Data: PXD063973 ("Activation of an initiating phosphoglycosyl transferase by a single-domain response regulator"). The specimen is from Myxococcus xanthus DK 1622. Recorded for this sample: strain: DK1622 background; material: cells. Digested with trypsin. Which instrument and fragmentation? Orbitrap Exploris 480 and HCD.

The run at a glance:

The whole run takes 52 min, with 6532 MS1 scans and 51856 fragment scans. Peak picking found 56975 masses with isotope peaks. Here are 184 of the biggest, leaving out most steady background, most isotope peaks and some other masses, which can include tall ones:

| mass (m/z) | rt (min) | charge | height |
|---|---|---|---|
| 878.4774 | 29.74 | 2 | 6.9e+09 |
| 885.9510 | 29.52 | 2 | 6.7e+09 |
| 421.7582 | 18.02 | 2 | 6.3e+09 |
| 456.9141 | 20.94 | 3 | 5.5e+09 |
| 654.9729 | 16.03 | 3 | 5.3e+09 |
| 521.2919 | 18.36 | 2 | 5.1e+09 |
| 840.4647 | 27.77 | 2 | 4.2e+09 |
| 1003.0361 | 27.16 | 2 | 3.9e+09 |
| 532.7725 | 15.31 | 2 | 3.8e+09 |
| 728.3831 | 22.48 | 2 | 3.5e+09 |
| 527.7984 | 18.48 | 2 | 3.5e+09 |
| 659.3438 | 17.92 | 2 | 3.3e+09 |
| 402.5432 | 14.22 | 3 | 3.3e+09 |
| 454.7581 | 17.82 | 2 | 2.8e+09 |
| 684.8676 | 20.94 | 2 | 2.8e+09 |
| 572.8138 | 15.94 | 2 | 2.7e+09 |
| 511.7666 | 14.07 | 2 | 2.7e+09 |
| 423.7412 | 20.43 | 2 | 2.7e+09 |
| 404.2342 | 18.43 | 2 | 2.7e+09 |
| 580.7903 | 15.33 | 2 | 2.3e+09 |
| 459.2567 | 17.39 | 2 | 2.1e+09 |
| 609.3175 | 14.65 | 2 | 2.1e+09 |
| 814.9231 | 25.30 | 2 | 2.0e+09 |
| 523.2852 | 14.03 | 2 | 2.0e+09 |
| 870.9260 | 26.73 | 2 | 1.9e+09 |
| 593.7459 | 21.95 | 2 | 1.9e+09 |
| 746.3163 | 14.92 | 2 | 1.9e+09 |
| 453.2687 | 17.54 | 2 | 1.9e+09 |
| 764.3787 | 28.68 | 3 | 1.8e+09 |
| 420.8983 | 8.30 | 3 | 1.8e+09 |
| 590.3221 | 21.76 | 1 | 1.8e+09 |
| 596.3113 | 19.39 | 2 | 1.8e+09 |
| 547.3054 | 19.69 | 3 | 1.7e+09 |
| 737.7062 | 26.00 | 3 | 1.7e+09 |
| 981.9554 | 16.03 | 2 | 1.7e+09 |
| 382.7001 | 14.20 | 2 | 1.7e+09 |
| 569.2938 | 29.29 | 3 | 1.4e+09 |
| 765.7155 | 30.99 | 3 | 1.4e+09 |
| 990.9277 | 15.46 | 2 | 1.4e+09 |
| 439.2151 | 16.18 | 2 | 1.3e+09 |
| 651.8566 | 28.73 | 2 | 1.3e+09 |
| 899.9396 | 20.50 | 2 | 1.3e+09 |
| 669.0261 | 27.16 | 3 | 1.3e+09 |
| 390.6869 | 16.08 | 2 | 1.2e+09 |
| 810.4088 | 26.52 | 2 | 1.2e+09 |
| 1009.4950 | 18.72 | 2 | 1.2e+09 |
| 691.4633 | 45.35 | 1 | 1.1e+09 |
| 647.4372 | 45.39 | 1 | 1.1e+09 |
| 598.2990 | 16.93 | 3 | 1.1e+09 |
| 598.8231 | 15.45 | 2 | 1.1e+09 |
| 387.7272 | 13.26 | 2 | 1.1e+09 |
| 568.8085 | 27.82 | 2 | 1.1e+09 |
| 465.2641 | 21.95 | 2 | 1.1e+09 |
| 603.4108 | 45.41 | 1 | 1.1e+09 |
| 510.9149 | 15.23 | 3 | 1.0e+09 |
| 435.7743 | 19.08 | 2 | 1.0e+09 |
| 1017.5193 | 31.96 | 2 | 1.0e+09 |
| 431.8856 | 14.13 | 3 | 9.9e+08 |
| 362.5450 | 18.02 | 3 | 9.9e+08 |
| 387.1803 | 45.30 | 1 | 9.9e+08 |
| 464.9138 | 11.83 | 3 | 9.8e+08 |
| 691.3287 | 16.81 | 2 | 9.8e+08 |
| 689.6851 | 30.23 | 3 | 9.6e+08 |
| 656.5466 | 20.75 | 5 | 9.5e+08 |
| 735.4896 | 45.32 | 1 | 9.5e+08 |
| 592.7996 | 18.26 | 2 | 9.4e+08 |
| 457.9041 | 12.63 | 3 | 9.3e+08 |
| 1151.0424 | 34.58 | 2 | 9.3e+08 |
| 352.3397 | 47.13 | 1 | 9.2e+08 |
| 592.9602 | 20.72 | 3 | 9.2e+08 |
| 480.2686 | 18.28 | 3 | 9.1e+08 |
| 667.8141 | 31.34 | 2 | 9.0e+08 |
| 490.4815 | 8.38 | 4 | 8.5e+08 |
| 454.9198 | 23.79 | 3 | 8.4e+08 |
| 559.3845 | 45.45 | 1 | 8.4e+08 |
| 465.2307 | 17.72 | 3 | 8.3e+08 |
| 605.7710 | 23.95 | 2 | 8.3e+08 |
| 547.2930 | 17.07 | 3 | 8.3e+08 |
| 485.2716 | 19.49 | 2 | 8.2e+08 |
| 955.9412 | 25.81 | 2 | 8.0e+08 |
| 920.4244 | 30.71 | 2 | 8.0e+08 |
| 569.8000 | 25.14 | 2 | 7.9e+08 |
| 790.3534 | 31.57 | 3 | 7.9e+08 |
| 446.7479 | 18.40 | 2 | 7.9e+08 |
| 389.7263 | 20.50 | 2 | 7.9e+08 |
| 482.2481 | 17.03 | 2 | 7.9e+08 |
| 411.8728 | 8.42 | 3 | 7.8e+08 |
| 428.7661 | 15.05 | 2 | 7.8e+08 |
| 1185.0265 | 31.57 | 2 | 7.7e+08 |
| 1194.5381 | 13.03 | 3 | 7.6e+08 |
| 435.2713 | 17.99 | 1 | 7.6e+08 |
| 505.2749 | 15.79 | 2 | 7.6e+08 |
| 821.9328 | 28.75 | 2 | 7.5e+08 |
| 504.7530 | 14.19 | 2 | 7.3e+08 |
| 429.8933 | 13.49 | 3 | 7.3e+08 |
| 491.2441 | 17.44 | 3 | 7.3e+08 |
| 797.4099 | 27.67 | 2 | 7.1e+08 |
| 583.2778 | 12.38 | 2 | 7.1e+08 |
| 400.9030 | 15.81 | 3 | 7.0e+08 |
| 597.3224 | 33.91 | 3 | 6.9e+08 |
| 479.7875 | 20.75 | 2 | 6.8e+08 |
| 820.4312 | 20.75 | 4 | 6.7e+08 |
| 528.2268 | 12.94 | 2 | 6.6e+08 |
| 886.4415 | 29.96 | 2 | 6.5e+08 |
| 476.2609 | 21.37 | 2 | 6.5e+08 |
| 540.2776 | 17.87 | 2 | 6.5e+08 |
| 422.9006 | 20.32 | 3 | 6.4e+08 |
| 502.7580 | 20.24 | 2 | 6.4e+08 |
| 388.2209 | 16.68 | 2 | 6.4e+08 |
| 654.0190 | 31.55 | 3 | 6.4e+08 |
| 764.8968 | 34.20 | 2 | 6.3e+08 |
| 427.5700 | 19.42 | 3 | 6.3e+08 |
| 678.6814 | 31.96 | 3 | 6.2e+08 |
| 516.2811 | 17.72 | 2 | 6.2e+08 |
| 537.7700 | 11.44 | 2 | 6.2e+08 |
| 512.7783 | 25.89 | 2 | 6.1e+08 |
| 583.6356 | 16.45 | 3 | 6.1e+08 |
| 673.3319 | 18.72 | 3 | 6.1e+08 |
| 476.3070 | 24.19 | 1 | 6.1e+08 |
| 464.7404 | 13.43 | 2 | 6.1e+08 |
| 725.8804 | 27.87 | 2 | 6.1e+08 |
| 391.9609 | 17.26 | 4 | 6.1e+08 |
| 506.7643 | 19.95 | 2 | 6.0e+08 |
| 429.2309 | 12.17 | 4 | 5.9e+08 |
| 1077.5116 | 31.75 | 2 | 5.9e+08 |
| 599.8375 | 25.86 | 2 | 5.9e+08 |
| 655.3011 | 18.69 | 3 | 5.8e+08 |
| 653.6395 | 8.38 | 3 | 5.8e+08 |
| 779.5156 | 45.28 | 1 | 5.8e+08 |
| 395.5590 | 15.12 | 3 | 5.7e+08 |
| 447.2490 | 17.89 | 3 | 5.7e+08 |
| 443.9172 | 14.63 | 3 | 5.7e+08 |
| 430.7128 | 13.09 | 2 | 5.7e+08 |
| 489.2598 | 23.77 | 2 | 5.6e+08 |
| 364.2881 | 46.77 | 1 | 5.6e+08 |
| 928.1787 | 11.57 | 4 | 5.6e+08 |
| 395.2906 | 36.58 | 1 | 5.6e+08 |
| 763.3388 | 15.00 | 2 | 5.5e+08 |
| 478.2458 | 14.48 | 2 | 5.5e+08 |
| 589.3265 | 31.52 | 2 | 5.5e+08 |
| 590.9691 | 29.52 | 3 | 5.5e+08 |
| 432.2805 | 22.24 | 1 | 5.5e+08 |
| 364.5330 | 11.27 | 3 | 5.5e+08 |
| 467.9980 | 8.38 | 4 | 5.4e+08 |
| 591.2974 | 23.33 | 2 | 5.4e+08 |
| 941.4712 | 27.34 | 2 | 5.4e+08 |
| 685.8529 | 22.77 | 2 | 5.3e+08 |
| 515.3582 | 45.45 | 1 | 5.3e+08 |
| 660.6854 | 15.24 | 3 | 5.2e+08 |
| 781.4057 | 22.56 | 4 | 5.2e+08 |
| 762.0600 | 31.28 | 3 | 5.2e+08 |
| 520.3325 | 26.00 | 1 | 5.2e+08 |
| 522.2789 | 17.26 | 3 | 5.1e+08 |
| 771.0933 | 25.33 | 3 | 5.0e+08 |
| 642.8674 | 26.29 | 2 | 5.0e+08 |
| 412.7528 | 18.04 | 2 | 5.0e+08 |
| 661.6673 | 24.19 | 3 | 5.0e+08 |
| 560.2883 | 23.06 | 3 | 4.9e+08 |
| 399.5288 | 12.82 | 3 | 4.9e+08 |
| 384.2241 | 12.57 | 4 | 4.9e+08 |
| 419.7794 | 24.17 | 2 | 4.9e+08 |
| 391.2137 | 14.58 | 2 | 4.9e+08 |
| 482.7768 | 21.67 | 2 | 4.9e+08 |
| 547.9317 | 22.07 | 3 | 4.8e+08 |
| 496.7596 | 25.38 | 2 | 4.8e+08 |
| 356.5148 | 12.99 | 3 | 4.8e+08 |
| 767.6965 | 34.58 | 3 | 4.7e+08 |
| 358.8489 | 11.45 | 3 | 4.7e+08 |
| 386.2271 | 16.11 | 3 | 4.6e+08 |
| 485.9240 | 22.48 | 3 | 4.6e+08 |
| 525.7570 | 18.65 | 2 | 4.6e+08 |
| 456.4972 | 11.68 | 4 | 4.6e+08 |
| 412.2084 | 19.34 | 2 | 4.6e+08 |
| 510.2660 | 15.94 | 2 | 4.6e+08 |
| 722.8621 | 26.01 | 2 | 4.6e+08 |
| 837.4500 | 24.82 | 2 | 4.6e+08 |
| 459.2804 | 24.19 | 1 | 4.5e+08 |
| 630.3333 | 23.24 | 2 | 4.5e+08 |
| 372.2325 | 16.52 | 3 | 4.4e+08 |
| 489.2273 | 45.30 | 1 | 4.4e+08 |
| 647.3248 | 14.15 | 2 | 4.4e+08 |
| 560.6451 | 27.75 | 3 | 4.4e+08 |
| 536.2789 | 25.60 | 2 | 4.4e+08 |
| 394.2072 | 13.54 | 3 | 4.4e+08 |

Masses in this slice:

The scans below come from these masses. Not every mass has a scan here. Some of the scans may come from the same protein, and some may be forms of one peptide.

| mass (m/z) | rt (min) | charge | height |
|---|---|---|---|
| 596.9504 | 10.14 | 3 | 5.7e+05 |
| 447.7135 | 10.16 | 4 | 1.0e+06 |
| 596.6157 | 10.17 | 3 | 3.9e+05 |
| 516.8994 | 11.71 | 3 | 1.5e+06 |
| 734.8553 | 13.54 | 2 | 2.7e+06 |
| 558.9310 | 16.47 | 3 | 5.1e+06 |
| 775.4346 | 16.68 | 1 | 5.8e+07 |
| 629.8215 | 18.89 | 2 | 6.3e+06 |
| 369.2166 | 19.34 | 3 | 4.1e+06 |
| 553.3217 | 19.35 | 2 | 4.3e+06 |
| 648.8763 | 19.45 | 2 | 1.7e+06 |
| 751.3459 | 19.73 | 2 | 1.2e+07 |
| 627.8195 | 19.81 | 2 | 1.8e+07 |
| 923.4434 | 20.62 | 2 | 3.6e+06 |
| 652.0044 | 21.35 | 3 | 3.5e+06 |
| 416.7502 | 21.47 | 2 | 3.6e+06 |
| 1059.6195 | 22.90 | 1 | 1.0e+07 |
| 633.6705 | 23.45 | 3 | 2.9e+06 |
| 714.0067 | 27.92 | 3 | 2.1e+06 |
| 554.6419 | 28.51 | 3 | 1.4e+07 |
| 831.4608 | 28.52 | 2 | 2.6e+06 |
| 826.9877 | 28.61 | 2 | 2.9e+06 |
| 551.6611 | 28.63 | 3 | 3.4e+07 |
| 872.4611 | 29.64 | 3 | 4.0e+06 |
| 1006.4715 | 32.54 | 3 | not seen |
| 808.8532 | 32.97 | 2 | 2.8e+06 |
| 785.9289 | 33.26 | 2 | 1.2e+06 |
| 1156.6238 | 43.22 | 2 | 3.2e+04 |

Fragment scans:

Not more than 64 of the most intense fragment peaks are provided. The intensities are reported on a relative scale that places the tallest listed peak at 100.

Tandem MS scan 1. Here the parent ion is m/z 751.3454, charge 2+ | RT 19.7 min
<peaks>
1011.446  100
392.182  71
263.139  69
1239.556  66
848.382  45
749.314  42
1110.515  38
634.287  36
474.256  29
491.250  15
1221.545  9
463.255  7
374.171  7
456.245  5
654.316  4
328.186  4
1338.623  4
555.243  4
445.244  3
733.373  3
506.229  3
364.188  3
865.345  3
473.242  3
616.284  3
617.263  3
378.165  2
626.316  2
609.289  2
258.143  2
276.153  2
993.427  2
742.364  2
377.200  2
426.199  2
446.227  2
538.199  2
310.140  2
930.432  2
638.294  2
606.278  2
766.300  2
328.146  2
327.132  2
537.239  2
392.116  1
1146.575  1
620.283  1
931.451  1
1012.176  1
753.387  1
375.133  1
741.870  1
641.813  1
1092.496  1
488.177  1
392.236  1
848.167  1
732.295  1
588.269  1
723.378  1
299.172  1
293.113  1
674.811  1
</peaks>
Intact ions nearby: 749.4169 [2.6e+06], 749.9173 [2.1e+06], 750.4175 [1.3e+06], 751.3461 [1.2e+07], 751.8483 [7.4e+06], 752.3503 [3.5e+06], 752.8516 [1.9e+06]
Ions assigned: 276.153 y2 +EK | 377.200 y3 +T | 474.256 y4 +P | 634.287 y5 +C[Carbamidomethyl] | 749.314 y6 +D | 848.382 y7 +V | 1011.446 y8 +Y | 506.229 y8^2 | 1110.515 y9 +V | 1239.556 y10 +E | 620.283 y10^2 | 1338.623 y11 +V | 263.139 b2 +YV | 392.182 b3 +E | 491.250 b4 +V | 654.316 b5 +Y | 753.387 b6 +V | 258.143 y2-H2O | 456.245 y4-H2O | 617.263 y5-NH3 | 993.427 y8-H2O | 1092.496 y9-H2O | 1221.545 y10-H2O | 374.171 b3-H2O | 473.242 b4-H2O | 364.188 a3 | 463.255 a4 | 626.316 a5 | 328.186 internal-VEV | 375.133 internal-VDC[Carbamidomethyl] | 378.165 internal-YVD | 538.199 internal-YVDC[Carbamidomethyl]
Peptide call: YVEVYVDC[Carbamidomethyl]PTEK (99%)
Source protein: Adenylyl-sulfate kinase (MXAN_4064, Q1D531)

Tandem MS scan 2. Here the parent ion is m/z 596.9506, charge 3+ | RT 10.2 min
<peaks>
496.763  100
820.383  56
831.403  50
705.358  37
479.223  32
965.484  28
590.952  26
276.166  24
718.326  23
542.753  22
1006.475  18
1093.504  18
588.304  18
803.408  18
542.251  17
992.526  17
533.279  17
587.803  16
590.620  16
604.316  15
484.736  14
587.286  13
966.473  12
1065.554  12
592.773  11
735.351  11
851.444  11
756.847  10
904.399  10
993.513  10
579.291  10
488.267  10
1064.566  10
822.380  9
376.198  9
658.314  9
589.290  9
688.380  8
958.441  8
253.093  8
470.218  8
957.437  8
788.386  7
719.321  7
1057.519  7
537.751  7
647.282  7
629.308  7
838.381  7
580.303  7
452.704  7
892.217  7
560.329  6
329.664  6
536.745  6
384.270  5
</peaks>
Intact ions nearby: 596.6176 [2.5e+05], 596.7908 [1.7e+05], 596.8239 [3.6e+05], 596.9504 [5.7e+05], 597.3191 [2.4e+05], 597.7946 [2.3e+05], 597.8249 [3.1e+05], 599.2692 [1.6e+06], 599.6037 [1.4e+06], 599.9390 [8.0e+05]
Ions assigned: 276.166 y2 +TR | 604.316 y5 +AQE | 705.358 y6 +T | 820.383 y7 +D | 957.437 y8 +H | 479.223 y8^2 | 647.282 b5 | 718.326 b6 +A | 831.403 b7 +I | 484.736 b8^2 +H | 542.251 b9^2 +D | 592.773 b10^2 +T | 756.847 b13^2 +AQE | 587.286 y5-NH3 | 470.218 y8-H2O^2 | 803.408 a7 | 590.620 parent-H2O^3 | 590.952 parent-NH3^3 | 253.093 internal-HD | 542.753 b9^2 13C | 958.441 y8 13C
Peptide call: MTREEAIHDTAQETR selected as M+1 (99%)
Source protein: tRNA dimethylallyltransferase (miaA, Q1D607)

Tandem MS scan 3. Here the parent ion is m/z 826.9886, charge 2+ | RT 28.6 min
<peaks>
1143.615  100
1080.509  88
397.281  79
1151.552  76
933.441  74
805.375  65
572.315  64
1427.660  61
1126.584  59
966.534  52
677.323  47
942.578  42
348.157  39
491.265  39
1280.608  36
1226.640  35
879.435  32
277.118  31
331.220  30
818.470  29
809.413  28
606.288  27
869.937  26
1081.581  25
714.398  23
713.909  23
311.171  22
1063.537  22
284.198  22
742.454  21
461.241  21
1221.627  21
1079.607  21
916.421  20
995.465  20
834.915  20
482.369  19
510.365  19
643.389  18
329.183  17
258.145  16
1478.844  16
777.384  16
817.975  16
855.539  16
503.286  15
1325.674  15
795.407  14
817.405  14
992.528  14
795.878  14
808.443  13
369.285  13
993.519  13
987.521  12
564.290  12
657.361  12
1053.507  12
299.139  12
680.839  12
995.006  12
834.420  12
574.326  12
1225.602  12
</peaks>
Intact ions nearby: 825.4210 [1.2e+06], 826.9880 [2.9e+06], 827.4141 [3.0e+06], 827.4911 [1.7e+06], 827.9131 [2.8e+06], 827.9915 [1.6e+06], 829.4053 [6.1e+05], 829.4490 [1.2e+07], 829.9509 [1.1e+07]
Ions assigned: 331.220 y2 +RR | 1143.615 y10 | 572.315 y10^2 | 657.361 y12^2 +GI | 713.909 y13^2 +I | 397.281 b4 | 510.365 b5 +I | 1478.844 b14 | 1126.584 y10-NH3 | 369.285 a4 | 482.369 a5 | 817.975 parent-H2O^2 | 818.470 parent-NH3^2 | 258.145 internal-SGI | 284.198 internal-IIG
Peptide call: IIIGIPSGITEVERR (90%)
Source protein: Cell shape-determining protein MreB (mreB, A0A7Y4M679)
Likely also present: MGEDNYSLVVQGLAR, 2+, precursor 826.41. Ions: 643.389 y6 | 742.454 y7 | 855.539 y8 | 942.578 y9

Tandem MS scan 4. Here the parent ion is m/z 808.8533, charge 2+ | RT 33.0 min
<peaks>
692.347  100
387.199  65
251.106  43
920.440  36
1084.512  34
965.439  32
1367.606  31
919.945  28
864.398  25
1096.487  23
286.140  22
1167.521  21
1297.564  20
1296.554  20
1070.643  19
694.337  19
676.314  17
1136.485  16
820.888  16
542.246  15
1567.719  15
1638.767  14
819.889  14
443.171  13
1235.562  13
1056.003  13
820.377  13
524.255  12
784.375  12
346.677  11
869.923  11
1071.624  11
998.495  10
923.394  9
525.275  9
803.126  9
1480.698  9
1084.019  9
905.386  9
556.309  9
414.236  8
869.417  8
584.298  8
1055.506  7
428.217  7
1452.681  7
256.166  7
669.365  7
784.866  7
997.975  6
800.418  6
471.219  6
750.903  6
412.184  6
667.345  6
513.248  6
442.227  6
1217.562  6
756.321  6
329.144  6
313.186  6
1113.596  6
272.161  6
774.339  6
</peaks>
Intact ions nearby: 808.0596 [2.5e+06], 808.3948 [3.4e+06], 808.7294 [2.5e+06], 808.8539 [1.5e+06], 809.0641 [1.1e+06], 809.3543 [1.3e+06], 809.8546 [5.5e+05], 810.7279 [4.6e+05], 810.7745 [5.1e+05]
Ions assigned: 251.106 y2 +TM | 923.394 y8 | 694.337 b7 | 1136.485 b11 | 1235.562 b12 +V | 905.386 y8-H2O | 1297.564 y12-H2O | 513.248 b6-H2O | 676.314 b7-H2O | 1217.562 b12-H2O
Peptide call: MGIGTAYPTDEVMTM (85%)
Source protein: Cell shape-determining protein MreB (mreB, A0A7Y4M679)

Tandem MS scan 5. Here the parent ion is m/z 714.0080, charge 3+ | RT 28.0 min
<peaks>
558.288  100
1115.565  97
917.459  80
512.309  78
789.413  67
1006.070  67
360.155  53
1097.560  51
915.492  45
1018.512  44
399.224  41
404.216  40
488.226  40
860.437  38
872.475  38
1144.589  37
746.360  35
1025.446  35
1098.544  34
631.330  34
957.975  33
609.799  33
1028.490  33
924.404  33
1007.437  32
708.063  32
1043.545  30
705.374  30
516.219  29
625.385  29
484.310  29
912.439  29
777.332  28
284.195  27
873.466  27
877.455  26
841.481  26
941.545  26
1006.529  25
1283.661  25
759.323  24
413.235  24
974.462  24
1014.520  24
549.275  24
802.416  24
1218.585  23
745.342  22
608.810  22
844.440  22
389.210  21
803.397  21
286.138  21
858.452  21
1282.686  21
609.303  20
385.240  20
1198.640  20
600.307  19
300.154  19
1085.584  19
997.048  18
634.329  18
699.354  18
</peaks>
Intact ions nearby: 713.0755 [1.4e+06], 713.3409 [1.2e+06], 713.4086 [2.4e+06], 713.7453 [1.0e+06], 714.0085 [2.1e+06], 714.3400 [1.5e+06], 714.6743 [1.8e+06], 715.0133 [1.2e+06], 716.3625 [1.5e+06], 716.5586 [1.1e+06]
Ions assigned: 404.216 y4 | 631.330 y6 +QV | 789.413 y8 +GT | 860.437 y9 +A | 917.459 y10 +G | 1018.512 y11 +T | 1115.565 y12 +P | 558.288 y12^2 | 608.810 y13^2 +T | 516.219 b6 | 777.332 b9 +GGF | 924.404 b10 +F | 1025.446 b11 +T | 1097.560 y12-H2O | 1098.544 y12-NH3 | 549.275 y12-H2O^2 | 600.307 y13-NH3^2 | 759.323 b9-H2O | 1007.437 b11-H2O | 488.226 a6 | 300.154 internal-TPT
Peptide call: AGGC[Carbamidomethyl]GIGGFFTPTGAGTQVAEGK (90%)
Source protein: 3-oxoacid CoA-transferase family, subunit A (MXAN_3790, Q1D5V1)

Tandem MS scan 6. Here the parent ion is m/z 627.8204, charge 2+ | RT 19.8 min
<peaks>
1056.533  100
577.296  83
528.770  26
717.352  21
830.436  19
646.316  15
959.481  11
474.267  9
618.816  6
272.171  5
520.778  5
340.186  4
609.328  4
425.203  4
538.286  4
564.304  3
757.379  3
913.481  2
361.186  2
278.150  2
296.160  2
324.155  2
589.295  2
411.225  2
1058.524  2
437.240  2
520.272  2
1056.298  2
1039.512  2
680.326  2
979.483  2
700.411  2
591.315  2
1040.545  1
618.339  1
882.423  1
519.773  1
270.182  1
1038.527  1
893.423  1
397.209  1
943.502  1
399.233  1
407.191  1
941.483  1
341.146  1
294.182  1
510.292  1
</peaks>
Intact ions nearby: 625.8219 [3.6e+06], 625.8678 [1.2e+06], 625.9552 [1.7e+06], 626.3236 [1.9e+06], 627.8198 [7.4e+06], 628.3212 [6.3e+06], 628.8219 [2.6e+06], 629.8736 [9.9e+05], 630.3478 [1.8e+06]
Ions assigned: 361.186 y3 +ADR | 474.267 y4 +I | 589.295 y5 +D | 646.316 y6 +G | 717.352 y7 +A | 830.436 y8 +L | 959.481 y9 +E | 1056.533 y10 +P | 528.770 y10^2 | 577.296 y11^2 +P | 296.160 b3 +TPP | 425.203 b4 +E | 538.286 b5 +L | 609.328 b6 +A | 1038.527 y10-H2O | 1039.512 y10-NH3 | 278.150 b3-H2O | 407.191 b4-H2O | 520.272 b5-H2O | 591.315 b6-H2O | 397.209 a4 | 510.292 a5 | 618.816 parent-H2O^2 | 324.155 internal-PPE | 340.186 internal-PEL | 411.225 internal-PELA | 437.240 internal-PPEL
Peptide call: TPPELAGDIADR (99%)
Source protein: Cell shape-determining protein MreB (mreB, A0A7Y4M679)

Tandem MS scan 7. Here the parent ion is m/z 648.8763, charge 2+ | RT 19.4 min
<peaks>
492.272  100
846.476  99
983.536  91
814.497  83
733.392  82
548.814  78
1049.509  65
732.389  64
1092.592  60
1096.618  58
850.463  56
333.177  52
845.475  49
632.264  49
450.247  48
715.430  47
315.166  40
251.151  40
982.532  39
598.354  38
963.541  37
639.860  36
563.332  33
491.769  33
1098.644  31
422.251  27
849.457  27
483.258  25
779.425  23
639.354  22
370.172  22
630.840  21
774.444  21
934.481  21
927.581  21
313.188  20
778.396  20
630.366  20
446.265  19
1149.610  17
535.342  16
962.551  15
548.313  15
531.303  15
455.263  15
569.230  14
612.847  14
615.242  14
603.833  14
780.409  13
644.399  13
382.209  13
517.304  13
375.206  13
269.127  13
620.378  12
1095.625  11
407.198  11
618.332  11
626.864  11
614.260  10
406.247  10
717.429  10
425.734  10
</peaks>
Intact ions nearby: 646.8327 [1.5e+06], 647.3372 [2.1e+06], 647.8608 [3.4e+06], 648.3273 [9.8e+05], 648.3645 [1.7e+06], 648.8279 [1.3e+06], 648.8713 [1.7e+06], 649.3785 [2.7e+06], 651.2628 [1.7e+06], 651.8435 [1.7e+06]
Ions assigned: 375.206 y3 +PMK | 531.303 y4 +R | 715.430 y6 +AI | 814.497 y7 +V | 927.581 y8 +I | 1098.644 y10 +GN | 598.354 y11^2 +P | 370.172 b4 | 483.258 b5 +I | 455.263 a5
Peptide call: TPGNIVAIRPMK (99%)
Source protein: Cell shape-determining protein MreB (mreB, A0A7Y4M679)

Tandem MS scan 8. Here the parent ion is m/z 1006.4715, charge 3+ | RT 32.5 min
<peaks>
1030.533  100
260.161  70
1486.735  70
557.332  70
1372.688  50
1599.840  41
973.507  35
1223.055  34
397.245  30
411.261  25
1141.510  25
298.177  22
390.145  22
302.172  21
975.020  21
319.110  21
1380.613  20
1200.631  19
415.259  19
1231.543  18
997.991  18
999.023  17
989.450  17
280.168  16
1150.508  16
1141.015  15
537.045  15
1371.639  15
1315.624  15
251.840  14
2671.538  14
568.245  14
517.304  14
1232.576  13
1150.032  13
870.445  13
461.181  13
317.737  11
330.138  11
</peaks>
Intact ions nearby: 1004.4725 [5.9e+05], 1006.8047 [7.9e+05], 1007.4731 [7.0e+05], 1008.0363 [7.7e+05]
Ions assigned: none made
Peptide call: no peptide assigned

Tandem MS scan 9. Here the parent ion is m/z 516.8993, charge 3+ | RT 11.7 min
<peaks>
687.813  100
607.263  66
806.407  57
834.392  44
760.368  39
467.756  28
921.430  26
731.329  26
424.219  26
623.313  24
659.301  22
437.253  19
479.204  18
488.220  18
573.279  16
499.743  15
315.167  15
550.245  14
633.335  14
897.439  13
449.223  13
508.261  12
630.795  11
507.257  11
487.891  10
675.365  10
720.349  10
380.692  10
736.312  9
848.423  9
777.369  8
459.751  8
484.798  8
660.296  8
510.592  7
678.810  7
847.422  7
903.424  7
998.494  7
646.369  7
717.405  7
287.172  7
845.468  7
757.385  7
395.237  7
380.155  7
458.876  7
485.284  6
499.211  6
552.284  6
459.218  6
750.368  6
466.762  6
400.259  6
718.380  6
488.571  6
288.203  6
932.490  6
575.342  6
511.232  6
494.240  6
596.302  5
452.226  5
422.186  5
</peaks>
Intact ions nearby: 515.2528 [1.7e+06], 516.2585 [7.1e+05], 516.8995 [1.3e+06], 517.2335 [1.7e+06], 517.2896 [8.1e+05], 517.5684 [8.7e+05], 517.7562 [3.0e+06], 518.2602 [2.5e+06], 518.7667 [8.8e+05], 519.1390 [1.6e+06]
Ions assigned: 437.253 y3 +YVR | 552.284 y4 +D | 623.313 y5 +A | 760.368 y6 +H | 380.692 y6^2 | 897.439 y7 +H | 449.223 y7^2 | 998.494 y8 +T | 499.743 y8^2 | 573.279 y9^2 +F | 630.795 y10^2 +D | 659.301 y11^2 +G | 687.813 y12^2 +G | 458.876 y12^3 | 731.329 y13^2 +S | 487.891 y13^3 | 499.211 b10^2 | 678.810 y12-H2O^2 | 511.232 parent-NH3^3
Peptide call: SSGGDFTHHADYVR (99%)
Source protein: Sigma-54 dependent transcriptional regulator, Fis family (MXAN_5041, Q1D2C7)
Likely also present: LSGGLGAGSC[Carbamidomethyl]R, 2+, precursor 517.76. Ions: 315.167 b4 | 422.186 y3 | 479.204 y4 | 550.245 y5 | 607.263 y6 | 720.349 y7 | 777.369 y8 | 834.392 y9

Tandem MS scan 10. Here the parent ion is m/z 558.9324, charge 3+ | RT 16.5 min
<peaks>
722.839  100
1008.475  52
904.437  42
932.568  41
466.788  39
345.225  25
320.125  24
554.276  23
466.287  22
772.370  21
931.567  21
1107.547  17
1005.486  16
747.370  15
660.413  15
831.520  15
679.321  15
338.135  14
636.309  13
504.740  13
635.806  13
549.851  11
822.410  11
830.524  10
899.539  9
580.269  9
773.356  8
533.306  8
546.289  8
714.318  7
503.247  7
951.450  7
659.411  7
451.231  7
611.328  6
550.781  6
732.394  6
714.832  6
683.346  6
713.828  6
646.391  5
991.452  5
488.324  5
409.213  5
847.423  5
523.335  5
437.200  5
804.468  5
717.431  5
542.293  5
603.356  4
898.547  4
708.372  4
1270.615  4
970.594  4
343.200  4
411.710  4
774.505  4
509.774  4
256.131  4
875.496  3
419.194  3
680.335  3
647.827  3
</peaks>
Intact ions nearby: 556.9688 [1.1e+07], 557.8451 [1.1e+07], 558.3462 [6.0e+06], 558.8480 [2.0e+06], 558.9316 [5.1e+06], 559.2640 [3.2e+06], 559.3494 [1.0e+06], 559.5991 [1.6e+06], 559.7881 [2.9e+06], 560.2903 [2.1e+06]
Ions assigned: 451.231 y3 +FER | 580.269 y4 +E | 708.372 y5 +K | 822.410 y6 +N | 411.710 y6^2 | 951.450 y7 +E | 1008.475 y8 +G | 504.740 y8^2 | 1107.547 y9 +V | 554.276 y9^2 | 1270.615 y10 +Y | 635.806 y10^2 | 679.321 y11^2 +S | 722.839 y12^2 +S | 772.370 y13^2 +V | 991.452 y8-NH3 | 713.828 y12-H2O^2 | 714.318 y12-NH3^2 | 320.125 internal-SSY-H2O | 338.135 internal-SSY | 437.200 internal-VSSY | 636.309 y10^2 13C
Peptide call: MVSSYVGENKEFER (99%)
Source protein: 3-oxoacid CoA-transferase family, subunit A (MXAN_3790, Q1D5V1)
Likely also present: ENASAIITGSR, 2+, precursor 559.80. Ions: 533.306 y5 | 646.391 y6 | 717.431 y7 | 875.496 y9

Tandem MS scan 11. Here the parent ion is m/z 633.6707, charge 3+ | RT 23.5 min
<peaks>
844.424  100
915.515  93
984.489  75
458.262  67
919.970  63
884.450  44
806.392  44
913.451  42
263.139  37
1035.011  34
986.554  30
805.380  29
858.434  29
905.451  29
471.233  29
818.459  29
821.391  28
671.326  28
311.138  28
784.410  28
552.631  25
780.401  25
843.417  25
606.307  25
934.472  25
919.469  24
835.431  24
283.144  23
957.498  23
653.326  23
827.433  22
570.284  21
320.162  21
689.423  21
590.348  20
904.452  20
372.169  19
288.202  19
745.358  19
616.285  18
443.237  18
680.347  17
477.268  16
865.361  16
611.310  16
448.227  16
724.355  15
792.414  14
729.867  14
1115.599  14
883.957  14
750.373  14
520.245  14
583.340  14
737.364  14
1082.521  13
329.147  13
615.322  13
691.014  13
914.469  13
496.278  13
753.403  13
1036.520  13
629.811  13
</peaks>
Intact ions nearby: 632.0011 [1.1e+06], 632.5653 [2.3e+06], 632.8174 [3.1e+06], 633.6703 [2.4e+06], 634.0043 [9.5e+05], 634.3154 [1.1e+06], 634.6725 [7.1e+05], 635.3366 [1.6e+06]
Ions assigned: 477.268 y5 | 590.348 y6 +L | 689.423 y7 +V | 818.459 y8 +E | 915.515 y9 +P | 458.262 y9^2 | 986.554 y10 +A | 1115.599 y11 +E | 570.284 b5 | 671.326 b6 +T | 784.410 b7 +L | 913.451 b8 +E | 984.489 b9 +A | 653.326 b6-H2O | 448.227 b8-H2O^2 | 753.403 b14-H2O^2
Peptide call: MRNPATLEAPEVLTASAK (99%)
Source protein: PhoH-like protein (MXAN_4738, Q1D373)

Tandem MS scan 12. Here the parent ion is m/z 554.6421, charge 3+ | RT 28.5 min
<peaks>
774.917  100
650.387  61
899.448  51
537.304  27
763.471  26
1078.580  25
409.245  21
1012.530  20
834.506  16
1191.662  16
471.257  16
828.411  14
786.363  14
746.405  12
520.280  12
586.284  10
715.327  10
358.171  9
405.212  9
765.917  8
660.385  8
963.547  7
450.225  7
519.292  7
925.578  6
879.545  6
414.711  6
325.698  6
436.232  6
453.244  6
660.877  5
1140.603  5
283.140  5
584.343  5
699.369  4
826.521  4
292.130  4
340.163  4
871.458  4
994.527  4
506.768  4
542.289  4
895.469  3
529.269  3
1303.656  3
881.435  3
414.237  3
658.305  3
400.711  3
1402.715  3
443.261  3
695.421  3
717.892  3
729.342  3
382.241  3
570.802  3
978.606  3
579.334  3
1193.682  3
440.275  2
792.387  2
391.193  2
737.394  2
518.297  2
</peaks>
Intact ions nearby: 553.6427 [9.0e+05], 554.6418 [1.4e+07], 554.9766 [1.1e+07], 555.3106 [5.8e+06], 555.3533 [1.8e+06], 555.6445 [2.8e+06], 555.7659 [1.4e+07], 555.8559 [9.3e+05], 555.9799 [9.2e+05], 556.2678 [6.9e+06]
Ions assigned: 409.245 y3 +YVK | 537.304 y4 +Q | 650.387 y5 +I | 325.698 y5^2 | 763.471 y6 +I | 382.241 y6^2 | 834.506 y7 +A | 963.547 y8 +E | 1078.580 y9 +D | 1191.662 y10 +L | 660.385 y11^2 +K | 717.892 y12^2 +D | 746.405 y13^2 +G | 774.917 y14^2 +G | 471.257 b5 | 584.343 b6 +L | 699.369 b7 +D | 828.411 b8 +E | 414.711 b8^2 | 899.448 b9 +A | 450.225 b9^2 | 1012.530 b10 +I | 506.768 b10^2 | 519.292 y4-H2O | 520.280 y4-NH3 | 737.394 y13-H2O^2 | 765.917 y14-H2O^2 | 453.244 b5-H2O | 881.435 b9-H2O | 994.527 b10-H2O | 443.261 a5 | 871.458 a9 | 292.130 internal-QY | 358.171 internal-GGDK | 405.212 internal-IQY | 414.237 internal-GDKL | 518.297 internal-IIQY
Peptide call: IGGDKLDEAIIQYVK (99%)
Source protein: Cell shape-determining protein MreB (mreB, A0A7Y4M679)

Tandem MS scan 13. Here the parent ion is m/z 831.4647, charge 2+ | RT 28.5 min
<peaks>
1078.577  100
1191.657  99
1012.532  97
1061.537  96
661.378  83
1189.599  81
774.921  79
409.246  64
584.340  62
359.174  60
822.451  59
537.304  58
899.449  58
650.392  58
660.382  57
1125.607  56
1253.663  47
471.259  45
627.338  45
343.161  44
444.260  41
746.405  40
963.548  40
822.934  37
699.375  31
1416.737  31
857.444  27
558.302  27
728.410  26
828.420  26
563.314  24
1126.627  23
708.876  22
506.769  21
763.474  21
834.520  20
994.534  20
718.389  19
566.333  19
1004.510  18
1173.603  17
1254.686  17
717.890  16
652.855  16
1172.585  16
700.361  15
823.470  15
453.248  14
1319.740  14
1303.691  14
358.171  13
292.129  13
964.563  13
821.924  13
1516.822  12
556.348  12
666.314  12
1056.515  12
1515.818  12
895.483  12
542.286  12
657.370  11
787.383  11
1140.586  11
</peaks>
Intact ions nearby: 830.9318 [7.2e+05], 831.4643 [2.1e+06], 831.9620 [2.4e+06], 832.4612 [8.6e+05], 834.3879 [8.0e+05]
The same neutral mass as scan 12, at another charge and at about the same time. Recurring here: that scan's y7, y8, y9, y10, y11^2, y12^2, y13^2 and y14^2.
Ions assigned: 409.246 y3 +YVK | 537.304 y4 +Q | 650.392 y5 +I | 763.474 y6 +I | 834.520 y7 +A | 963.548 y8 +E | 1078.577 y9 +D | 1191.657 y10 +L | 1319.740 y11 +K | 660.382 y11^2 | 717.890 y12^2 +D | 746.405 y13^2 +G | 774.921 y14^2 +G | 343.161 b4 | 471.259 b5 +K | 584.340 b6 +L | 699.375 b7 +D | 828.420 b8 +E | 899.449 b9 +A | 1012.532 b10 +I | 506.769 b10^2 | 1125.607 b11 +I | 563.314 b11^2 | 1253.663 b12 +Q | 627.338 b12^2 | 1416.737 b13 +Y | 708.876 b13^2 | 1515.818 b14 +V | 1061.537 y9-NH3 | 453.248 b5-H2O | 566.333 b6-H2O | 994.534 b10-H2O | 700.361 b13-NH3^2 | 556.348 a6 | 822.451 parent-H2O^2 | 822.934 parent-NH3^2 | 292.129 internal-QY | 358.171 internal-GGDK | 718.389 y12^2 13C | 1516.822 b14 13C
Peptide call: IGGDKLDEAIIQYVK (90%)
Source protein: Cell shape-determining protein MreB (mreB, A0A7Y4M679)

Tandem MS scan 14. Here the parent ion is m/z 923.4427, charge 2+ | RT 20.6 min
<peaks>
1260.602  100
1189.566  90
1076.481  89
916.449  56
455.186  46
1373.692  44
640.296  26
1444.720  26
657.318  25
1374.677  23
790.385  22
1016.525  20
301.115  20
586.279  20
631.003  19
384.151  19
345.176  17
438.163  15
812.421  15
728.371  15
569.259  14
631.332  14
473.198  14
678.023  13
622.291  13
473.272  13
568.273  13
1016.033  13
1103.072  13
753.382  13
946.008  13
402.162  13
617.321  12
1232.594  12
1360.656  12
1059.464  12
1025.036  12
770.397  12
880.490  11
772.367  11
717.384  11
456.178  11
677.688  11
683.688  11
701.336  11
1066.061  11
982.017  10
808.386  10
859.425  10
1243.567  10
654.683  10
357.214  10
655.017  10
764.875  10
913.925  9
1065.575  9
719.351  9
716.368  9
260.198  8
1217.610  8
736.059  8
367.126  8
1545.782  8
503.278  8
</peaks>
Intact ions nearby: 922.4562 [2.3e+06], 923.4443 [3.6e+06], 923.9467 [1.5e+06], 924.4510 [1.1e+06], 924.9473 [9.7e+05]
Ions assigned: 260.198 y2 +LK | 503.278 y4 +EN | 617.321 y5 +N | 859.425 y7 +NQ | 916.449 y8 +G | 1076.481 y9 +C[Carbamidomethyl] | 1189.566 y10 +L | 1260.602 y11 +A | 1373.692 y12 +L | 1444.720 y13 +A | 1545.782 y14 +T | 301.115 b3 +DNA | 402.162 b4 +T | 473.198 b5 +A | 586.279 b6 +L | 657.318 b7 +A | 770.397 b8 +L | 357.214 y3-NH3 | 728.371 y6-NH3 | 1059.464 y9-NH3 | 1243.567 y11-NH3 | 622.291 y11-NH3^2 | 764.875 y14-NH3^2 | 384.151 b4-H2O | 455.186 b5-H2O | 456.178 b5-NH3 | 568.273 b6-H2O | 569.259 b6-NH3 | 640.296 b7-NH3 | 753.382 b8-NH3
Peptide call: DNATALALC[Carbamidomethyl]GNQNENLK (99%)
Source protein: PhoH-like protein (MXAN_4738, Q1D373)

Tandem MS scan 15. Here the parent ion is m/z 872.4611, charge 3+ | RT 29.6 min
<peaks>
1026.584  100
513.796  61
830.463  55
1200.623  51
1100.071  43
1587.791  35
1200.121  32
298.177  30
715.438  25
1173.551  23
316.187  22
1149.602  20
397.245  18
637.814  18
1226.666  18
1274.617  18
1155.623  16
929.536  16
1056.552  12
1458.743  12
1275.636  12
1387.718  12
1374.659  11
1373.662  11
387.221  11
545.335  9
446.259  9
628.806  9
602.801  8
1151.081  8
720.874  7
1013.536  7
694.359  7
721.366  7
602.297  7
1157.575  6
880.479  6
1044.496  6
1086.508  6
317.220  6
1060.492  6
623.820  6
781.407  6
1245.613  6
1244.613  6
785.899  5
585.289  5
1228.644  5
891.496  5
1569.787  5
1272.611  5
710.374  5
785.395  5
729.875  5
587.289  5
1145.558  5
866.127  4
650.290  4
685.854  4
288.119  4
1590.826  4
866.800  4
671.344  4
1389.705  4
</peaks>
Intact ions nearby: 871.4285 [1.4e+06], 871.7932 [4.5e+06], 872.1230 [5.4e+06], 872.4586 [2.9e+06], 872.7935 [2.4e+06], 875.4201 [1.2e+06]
Ions assigned: 317.220 y3 +AVK | 446.259 y4 +E | 545.335 y5 +V | 715.438 y7 +GI | 830.463 y8 +N[Deamidated] | 929.536 y9 +V | 1026.584 y10 +P | 513.796 y10^2 | 1155.623 y11 +E | 1226.666 y12 +A | 1056.552 y20^2 | 1100.071 y21^2 +S | 1149.602 y22^2 +V | 1200.121 y23^2 +T | 316.187 b3 +TLT | 602.297 b11^2 | 1274.617 b12 +A | 637.814 b12^2 | 1387.718 b13 +L | 694.359 b13^2 | 1458.743 b14 +A | 729.875 b14^2 | 1587.791 b15 +E | 298.177 b3-H2O | 397.245 b4-H2O | 628.806 b12-H2O^2 | 685.854 b13-NH3^2 | 720.874 b14-H2O^2 | 721.366 b14-NH3^2 | 1569.787 b15-H2O | 785.395 b15-H2O^2 | 866.127 parent-NH3^3 | 602.801 b11^2 13C | 785.899 b15-H2O^2 13C | 1200.623 y23^2 13C
Peptide call: TLTVSSDEVRDALAEPVN[Deamidated]GIVEAVK selected as M+2 (90%)
Source protein: Cell shape-determining protein MreB (mreB, A0A7Y4M679)

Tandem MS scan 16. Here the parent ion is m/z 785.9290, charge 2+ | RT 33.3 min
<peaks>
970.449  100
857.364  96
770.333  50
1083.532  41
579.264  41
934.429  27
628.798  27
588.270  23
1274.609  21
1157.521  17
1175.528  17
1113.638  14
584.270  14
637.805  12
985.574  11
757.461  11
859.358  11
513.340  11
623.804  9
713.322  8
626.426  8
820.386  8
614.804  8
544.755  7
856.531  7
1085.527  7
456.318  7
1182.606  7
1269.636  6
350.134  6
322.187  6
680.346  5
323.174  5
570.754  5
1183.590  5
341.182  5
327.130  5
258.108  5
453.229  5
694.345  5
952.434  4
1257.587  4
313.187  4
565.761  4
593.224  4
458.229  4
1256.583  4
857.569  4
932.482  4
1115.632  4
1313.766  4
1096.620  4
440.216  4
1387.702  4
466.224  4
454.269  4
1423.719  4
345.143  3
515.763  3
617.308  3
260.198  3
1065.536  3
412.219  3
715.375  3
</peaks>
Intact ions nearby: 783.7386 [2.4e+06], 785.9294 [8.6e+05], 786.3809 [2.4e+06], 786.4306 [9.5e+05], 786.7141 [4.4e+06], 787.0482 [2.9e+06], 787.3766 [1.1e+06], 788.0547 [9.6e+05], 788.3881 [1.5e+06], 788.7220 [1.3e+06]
Ions assigned: 260.198 y2 +LK | 456.318 y4 +PV | 513.340 y5 +G | 626.426 y6 +L | 757.461 y7 +M | 856.531 y8 +V | 985.574 y9 +E | 1113.638 y10 +Q | 1313.766 y12 +SL | 258.108 b3 +GAE | 345.143 b4 +S | 458.229 b5 +L | 1096.620 y10-NH3 | 327.130 b4-H2O | 440.216 b5-H2O
Peptide call: GAESLQEVMLGPVLK (90%)
Source protein: PhoH-like protein (MXAN_4738, Q1D373)
Likely also present: YADQDKVNPGSVILSGEMMFR, 3+, precursor 786.38. Ions: 322.187 y2 | 350.134 b3 | 453.229 y3 | 584.270 y4 | 593.224 b5 | 770.333 y6 | 820.386 b7 | 857.364 y7 | 934.429 b8 | 970.449 y8 | 1083.532 y9 | 1175.528 b11 | 1182.606 y10 | 1269.636 y11 | 1274.609 b12 | 1423.719 y13

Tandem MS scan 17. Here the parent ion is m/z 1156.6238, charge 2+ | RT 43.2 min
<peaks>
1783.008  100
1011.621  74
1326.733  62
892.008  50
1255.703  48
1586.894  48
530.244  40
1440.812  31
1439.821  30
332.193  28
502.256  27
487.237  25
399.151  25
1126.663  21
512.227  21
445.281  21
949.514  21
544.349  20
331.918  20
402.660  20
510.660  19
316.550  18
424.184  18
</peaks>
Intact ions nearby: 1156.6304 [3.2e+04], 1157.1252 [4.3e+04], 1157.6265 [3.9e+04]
Ions assigned: 332.193 y4 | 445.281 y5 +I | 544.349 y6 +V | 1011.621 y11 | 1126.663 y12 +D | 1255.703 y13 +E | 1326.733 y14 +A | 1439.821 y15 +L | 1586.894 y16 +F | 1783.008 y18 +PV | 892.008 y18^2 | 530.244 b5 | 399.151 b4-H2O | 512.227 b5-H2O | 502.256 a5 | 1440.812 y15 13C
Peptide call: EETGLPVFLAEDPLSAVVIGAGK (90%)
Source protein: Cell shape-determining protein MreB (mreB, A0A7Y4M679)

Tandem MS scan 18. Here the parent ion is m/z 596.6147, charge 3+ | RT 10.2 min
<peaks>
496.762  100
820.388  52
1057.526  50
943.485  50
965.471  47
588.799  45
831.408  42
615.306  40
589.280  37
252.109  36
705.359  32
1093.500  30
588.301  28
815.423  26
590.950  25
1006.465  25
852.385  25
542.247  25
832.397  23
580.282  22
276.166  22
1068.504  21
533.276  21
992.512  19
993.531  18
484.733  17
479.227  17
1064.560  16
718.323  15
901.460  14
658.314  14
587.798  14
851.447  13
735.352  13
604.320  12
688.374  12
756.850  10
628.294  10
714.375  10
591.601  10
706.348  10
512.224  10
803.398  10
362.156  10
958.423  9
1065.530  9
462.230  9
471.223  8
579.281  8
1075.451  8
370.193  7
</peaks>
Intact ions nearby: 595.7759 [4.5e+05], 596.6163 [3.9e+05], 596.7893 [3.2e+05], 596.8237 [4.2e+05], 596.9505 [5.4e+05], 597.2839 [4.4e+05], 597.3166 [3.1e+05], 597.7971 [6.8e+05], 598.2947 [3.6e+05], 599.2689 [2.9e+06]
Ions assigned: 276.166 y2 +TR | 533.276 y4 +QE | 604.320 y5 +A | 705.359 y6 +T | 820.388 y7 +D | 479.227 y8^2 +H | 718.323 b6 | 831.408 b7 +I | 484.733 b8^2 +H | 542.247 b9^2 +D | 628.294 b11^2 +TA | 756.850 b13^2 +QE | 590.950 parent-NH3^3
Peptide call: MTREEAIHDTAQETR (90%)
Source protein: tRNA dimethylallyltransferase (miaA, Q1D607)

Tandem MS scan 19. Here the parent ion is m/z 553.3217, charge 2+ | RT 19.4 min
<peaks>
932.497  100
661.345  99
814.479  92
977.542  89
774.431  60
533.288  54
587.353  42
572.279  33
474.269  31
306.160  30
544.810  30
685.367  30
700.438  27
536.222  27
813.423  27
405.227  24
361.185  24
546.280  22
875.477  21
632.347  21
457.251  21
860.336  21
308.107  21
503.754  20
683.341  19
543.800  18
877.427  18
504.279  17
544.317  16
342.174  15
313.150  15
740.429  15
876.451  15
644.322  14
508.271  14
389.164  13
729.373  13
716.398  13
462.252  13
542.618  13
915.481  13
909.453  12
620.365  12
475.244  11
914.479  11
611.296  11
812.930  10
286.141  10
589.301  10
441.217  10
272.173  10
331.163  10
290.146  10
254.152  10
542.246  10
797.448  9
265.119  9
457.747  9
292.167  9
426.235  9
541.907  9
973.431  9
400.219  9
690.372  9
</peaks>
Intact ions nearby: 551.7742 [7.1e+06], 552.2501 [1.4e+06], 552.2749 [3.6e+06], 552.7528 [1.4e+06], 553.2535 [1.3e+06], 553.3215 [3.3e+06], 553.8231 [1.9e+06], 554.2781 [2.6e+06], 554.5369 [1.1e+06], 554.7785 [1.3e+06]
Ions assigned: 361.185 y3 +GER | 474.269 y4 +I | 587.353 y5 +L | 700.438 y6 +L | 814.479 y7 +N | 977.542 y8 +Y | 292.167 b2 +KY | 797.448 y7-NH3 | 544.317 parent-H2O^2 | 544.810 parent-NH3^2
Peptide call: KYNLLIGER (99%)
Source protein: Cell shape-determining protein MreB (mreB, A0A7Y4M679)

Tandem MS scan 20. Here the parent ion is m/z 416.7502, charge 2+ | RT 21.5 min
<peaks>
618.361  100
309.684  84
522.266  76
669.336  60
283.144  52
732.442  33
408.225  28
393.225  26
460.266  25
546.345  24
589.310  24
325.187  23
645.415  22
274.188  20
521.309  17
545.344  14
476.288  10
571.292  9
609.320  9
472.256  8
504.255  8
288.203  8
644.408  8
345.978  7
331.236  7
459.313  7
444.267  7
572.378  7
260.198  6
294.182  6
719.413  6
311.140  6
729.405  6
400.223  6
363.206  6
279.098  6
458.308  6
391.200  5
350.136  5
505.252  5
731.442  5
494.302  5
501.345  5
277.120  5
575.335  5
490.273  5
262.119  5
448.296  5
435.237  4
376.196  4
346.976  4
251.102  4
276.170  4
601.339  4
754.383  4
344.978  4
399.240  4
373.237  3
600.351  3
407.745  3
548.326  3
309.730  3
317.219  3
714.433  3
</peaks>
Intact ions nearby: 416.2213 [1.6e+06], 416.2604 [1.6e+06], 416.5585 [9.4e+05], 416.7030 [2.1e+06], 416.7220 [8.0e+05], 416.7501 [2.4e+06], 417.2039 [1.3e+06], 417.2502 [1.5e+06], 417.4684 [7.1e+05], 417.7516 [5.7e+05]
Ions assigned: 294.182 y2 +FK | 408.225 y3 +N | 521.309 y4 +I | 618.361 y5 +P | 309.684 y5^2 | 719.413 y6 +T | 276.170 y2-H2O | 391.200 y3-NH3 | 601.339 y5-NH3 | 407.745 parent-H2O^2 | 325.187 internal-PIN | 472.256 internal-PINF
Peptide call: LTPINFK (90%)
Source protein: 3-hydroxyanthranilate 3,4-dioxygenase (nbaC, Q1DDU3)
Likely also present: KYAIYDYALK, 3+, precursor 416.56. Ions: 260.198 y2 | 331.236 y3 | 363.206 b3 | 476.288 b4 | 494.302 y4 | 609.320 y5 | 754.383 b6

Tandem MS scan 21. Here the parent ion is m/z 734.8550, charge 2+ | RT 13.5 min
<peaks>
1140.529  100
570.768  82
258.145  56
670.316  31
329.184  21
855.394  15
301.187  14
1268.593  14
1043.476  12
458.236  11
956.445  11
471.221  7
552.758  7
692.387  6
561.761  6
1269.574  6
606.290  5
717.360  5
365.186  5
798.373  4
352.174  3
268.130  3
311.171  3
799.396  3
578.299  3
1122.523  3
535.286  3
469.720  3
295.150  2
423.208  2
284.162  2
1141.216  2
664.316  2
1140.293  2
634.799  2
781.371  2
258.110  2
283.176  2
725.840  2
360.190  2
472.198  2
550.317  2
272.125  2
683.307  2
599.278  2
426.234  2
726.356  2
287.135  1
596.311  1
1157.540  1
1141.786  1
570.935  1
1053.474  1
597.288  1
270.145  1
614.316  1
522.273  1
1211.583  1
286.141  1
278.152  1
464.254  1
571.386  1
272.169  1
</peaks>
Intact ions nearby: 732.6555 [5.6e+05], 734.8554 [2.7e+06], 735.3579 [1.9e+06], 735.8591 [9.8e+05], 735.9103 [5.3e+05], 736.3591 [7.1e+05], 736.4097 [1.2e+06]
Ions assigned: 272.169 y2 +PR | 458.236 y4 +EG | 670.316 y6 +PD | 798.373 y7 +Q | 855.394 y8 +G | 956.445 y9 +T | 1043.476 y10 +S | 570.768 y11^2 +P | 1211.583 y12 +A | 606.290 y12^2 | 1268.593 y13 +G | 634.799 y13^2 | 258.145 b3 +SLG | 329.184 b4 +A | 426.234 b5 +P | 614.316 b7 +ST | 799.396 b9 +GQ | 1140.529 b12 +PDE | 469.720 y9-H2O^2 | 561.761 y11-H2O^2 | 597.288 y12-H2O^2 | 311.171 b4-H2O | 596.311 b7-H2O | 1122.523 b12-H2O | 301.187 a4 | 725.840 parent-H2O^2 | 268.130 internal-PST-H2O | 286.141 internal-PST | 287.135 internal-TGQ | 471.221 internal-PSTGQ
Peptide call: SLGAPSTGQPDEGPR (99%)
Source protein: Sigma-54 dependent transcriptional regulator, Fis family (MXAN_5041, Q1D2C7)

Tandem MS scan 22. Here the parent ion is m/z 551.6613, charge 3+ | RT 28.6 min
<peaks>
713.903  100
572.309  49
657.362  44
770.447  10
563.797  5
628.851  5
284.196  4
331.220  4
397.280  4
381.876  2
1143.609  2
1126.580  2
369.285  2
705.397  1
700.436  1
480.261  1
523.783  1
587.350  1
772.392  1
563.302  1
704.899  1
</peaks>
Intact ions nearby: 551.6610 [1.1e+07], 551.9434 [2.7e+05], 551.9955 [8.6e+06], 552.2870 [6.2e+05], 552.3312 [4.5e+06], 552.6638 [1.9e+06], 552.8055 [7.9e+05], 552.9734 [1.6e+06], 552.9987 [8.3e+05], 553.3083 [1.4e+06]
The same neutral mass as scan 3, in a different charge state and at about the same time. Recurring here: scan 3's b4, y2, y10, y10^2, y12^2 and y13^2.
Ions assigned: 331.220 y2 +RR | 523.783 y9^2 | 1143.609 y10 +P | 572.309 y10^2 | 628.851 y11^2 +I | 657.362 y12^2 +G | 713.903 y13^2 +I | 770.447 y14^2 +I | 397.280 b4 | 772.392 y6-NH3 | 1126.580 y10-NH3 | 563.302 y10-H2O^2 | 563.797 y10-NH3^2 | 704.899 y13-H2O^2 | 705.397 y13-NH3^2 | 369.285 a4 | 284.196 internal-IIG
Peptide call: IIIGIPSGITEVERR (99%)
Source protein: Cell shape-determining protein MreB (mreB, A0A7Y4M679)

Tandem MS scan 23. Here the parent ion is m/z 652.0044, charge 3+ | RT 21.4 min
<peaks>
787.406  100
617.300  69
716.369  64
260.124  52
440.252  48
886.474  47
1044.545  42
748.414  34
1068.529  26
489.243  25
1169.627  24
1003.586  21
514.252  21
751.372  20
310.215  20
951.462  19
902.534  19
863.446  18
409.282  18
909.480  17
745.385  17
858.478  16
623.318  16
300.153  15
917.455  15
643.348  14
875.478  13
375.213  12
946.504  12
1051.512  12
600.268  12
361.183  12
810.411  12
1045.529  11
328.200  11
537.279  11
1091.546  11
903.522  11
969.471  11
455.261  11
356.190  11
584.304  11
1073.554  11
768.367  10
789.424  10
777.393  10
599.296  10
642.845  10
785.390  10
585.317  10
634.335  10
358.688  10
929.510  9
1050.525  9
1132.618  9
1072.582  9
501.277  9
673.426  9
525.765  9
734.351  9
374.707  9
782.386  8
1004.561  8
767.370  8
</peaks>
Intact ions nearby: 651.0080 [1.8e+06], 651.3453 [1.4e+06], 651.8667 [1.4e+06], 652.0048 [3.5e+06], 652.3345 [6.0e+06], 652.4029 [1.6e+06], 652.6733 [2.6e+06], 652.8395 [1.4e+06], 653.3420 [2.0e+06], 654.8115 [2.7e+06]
Ions assigned: 361.183 y3 +DAR | 489.243 y4 +Q | 617.300 y5 +Q | 716.369 y6 +V | 358.688 y6^2 | 787.406 y7 +A | 886.474 y8 +V | 1072.582 y10 +SV | 1169.627 y11 +P | 585.317 y11^2 | 356.190 b4 | 455.261 b5 +V | 969.471 b10 | 1068.529 b11 +V | 599.296 y5-H2O | 600.268 y5-NH3 | 767.370 b8-H2O | 951.462 b10-H2O | 1050.525 b11-H2O | 1051.512 b11-NH3 | 328.200 a4
Peptide call: GQGIVSNEPSVVAVQQDAR (99%)
Source protein: Cell shape-determining protein MreB (mreB, A0A7Y4M679)
Likely also present: GIETGTANSILVK, 2+, precursor 651.87. Ions: 300.153 b3 | 673.426 y6 | 902.534 y9 | 1132.618 y11

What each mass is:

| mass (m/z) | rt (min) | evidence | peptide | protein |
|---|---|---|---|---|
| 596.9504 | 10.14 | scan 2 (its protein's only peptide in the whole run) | MTREEAIHDTAQETR selected as M+1 | miaA (rests on one peptide) |
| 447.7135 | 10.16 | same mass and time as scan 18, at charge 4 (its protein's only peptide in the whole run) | MTREEAIHDTAQETR | miaA (rests on one peptide) |
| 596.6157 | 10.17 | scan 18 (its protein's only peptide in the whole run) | MTREEAIHDTAQETR | miaA (rests on one peptide) |
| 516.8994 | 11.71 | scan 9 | SSGGDFTHHADYVR | Sigma-54 dependent transcriptional regulator, Fis family (Q1D2C7) |
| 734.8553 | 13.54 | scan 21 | SLGAPSTGQPDEGPR | Sigma-54 dependent transcriptional regulator, Fis family (Q1D2C7) |
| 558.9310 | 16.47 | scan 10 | MVSSYVGENKEFER | 3-oxoacid CoA-transferase family, subunit A (Q1D5V1) |
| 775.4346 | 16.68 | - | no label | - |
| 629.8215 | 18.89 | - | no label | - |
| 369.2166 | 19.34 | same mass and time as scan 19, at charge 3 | KYNLLIGER | mreB |
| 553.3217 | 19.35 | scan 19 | KYNLLIGER | mreB |
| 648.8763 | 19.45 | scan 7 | TPGNIVAIRPMK | mreB |
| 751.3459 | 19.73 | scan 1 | YVEVYVDC[Carbamidomethyl]PTEK | Adenylyl-sulfate kinase (Q1D531) |
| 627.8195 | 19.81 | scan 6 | TPPELAGDIADR | mreB |
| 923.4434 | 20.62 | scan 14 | DNATALALC[Carbamidomethyl]GNQNENLK | PhoH-like protein (Q1D373) |
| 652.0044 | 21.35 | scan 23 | GQGIVSNEPSVVAVQQDAR | mreB |
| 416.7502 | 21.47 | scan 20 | LTPINFK | nbaC |
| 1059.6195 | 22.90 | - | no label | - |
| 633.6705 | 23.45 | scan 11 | MRNPATLEAPEVLTASAK | PhoH-like protein (Q1D373) |
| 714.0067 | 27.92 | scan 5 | AGGC[Carbamidomethyl]GIGGFFTPTGAGTQVAEGK | 3-oxoacid CoA-transferase family, subunit A (Q1D5V1) |
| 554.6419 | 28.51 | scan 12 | IGGDKLDEAIIQYVK | mreB |
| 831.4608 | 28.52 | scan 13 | IGGDKLDEAIIQYVK | mreB |
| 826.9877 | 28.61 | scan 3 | IIIGIPSGITEVERR | mreB |
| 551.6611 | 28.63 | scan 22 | IIIGIPSGITEVERR | mreB |
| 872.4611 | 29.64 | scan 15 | TLTVSSDEVRDALAEPVN[Deamidated]GIVEAVK selected as M+2 | mreB |
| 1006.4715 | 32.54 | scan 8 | no label | - |
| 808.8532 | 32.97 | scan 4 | MGIGTAYPTDEVMTM | mreB |
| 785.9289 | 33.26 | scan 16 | GAESLQEVMLGPVLK | PhoH-like protein (Q1D373) |
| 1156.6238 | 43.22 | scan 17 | EETGLPVFLAEDPLSAVVIGAGK | mreB |

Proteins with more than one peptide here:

- Scans 3, 4, 6, 7, 12, 13, 15, 17, 19, 22 and 23: 9 peptides of Cell shape-determining protein MreB (mreB, A0A7Y4M679). These scans cover residues 28-46, 65-76, 108-122, 187-201, 203-211, 218-232, 246-270, 276-287 and 307-329 of its 344 residues.
- Scans 5 and 10: 2 peptides of 3-oxoacid CoA-transferase family, subunit A (MXAN_3790, Q1D5V1). These scans cover residues 73-86 and 109-131 of its 232 residues.
- Scans 9 and 21: 2 peptides of Sigma-54 dependent transcriptional regulator, Fis family (MXAN_5041, Q1D2C7). These scans cover residues 79-93 and 145-158 of its 737 residues.
- Scans 11, 14 and 16: 3 peptides of PhoH-like protein (MXAN_4738, Q1D373). These scans cover residues 1-18, 23-39 and 100-114 of its 361 residues.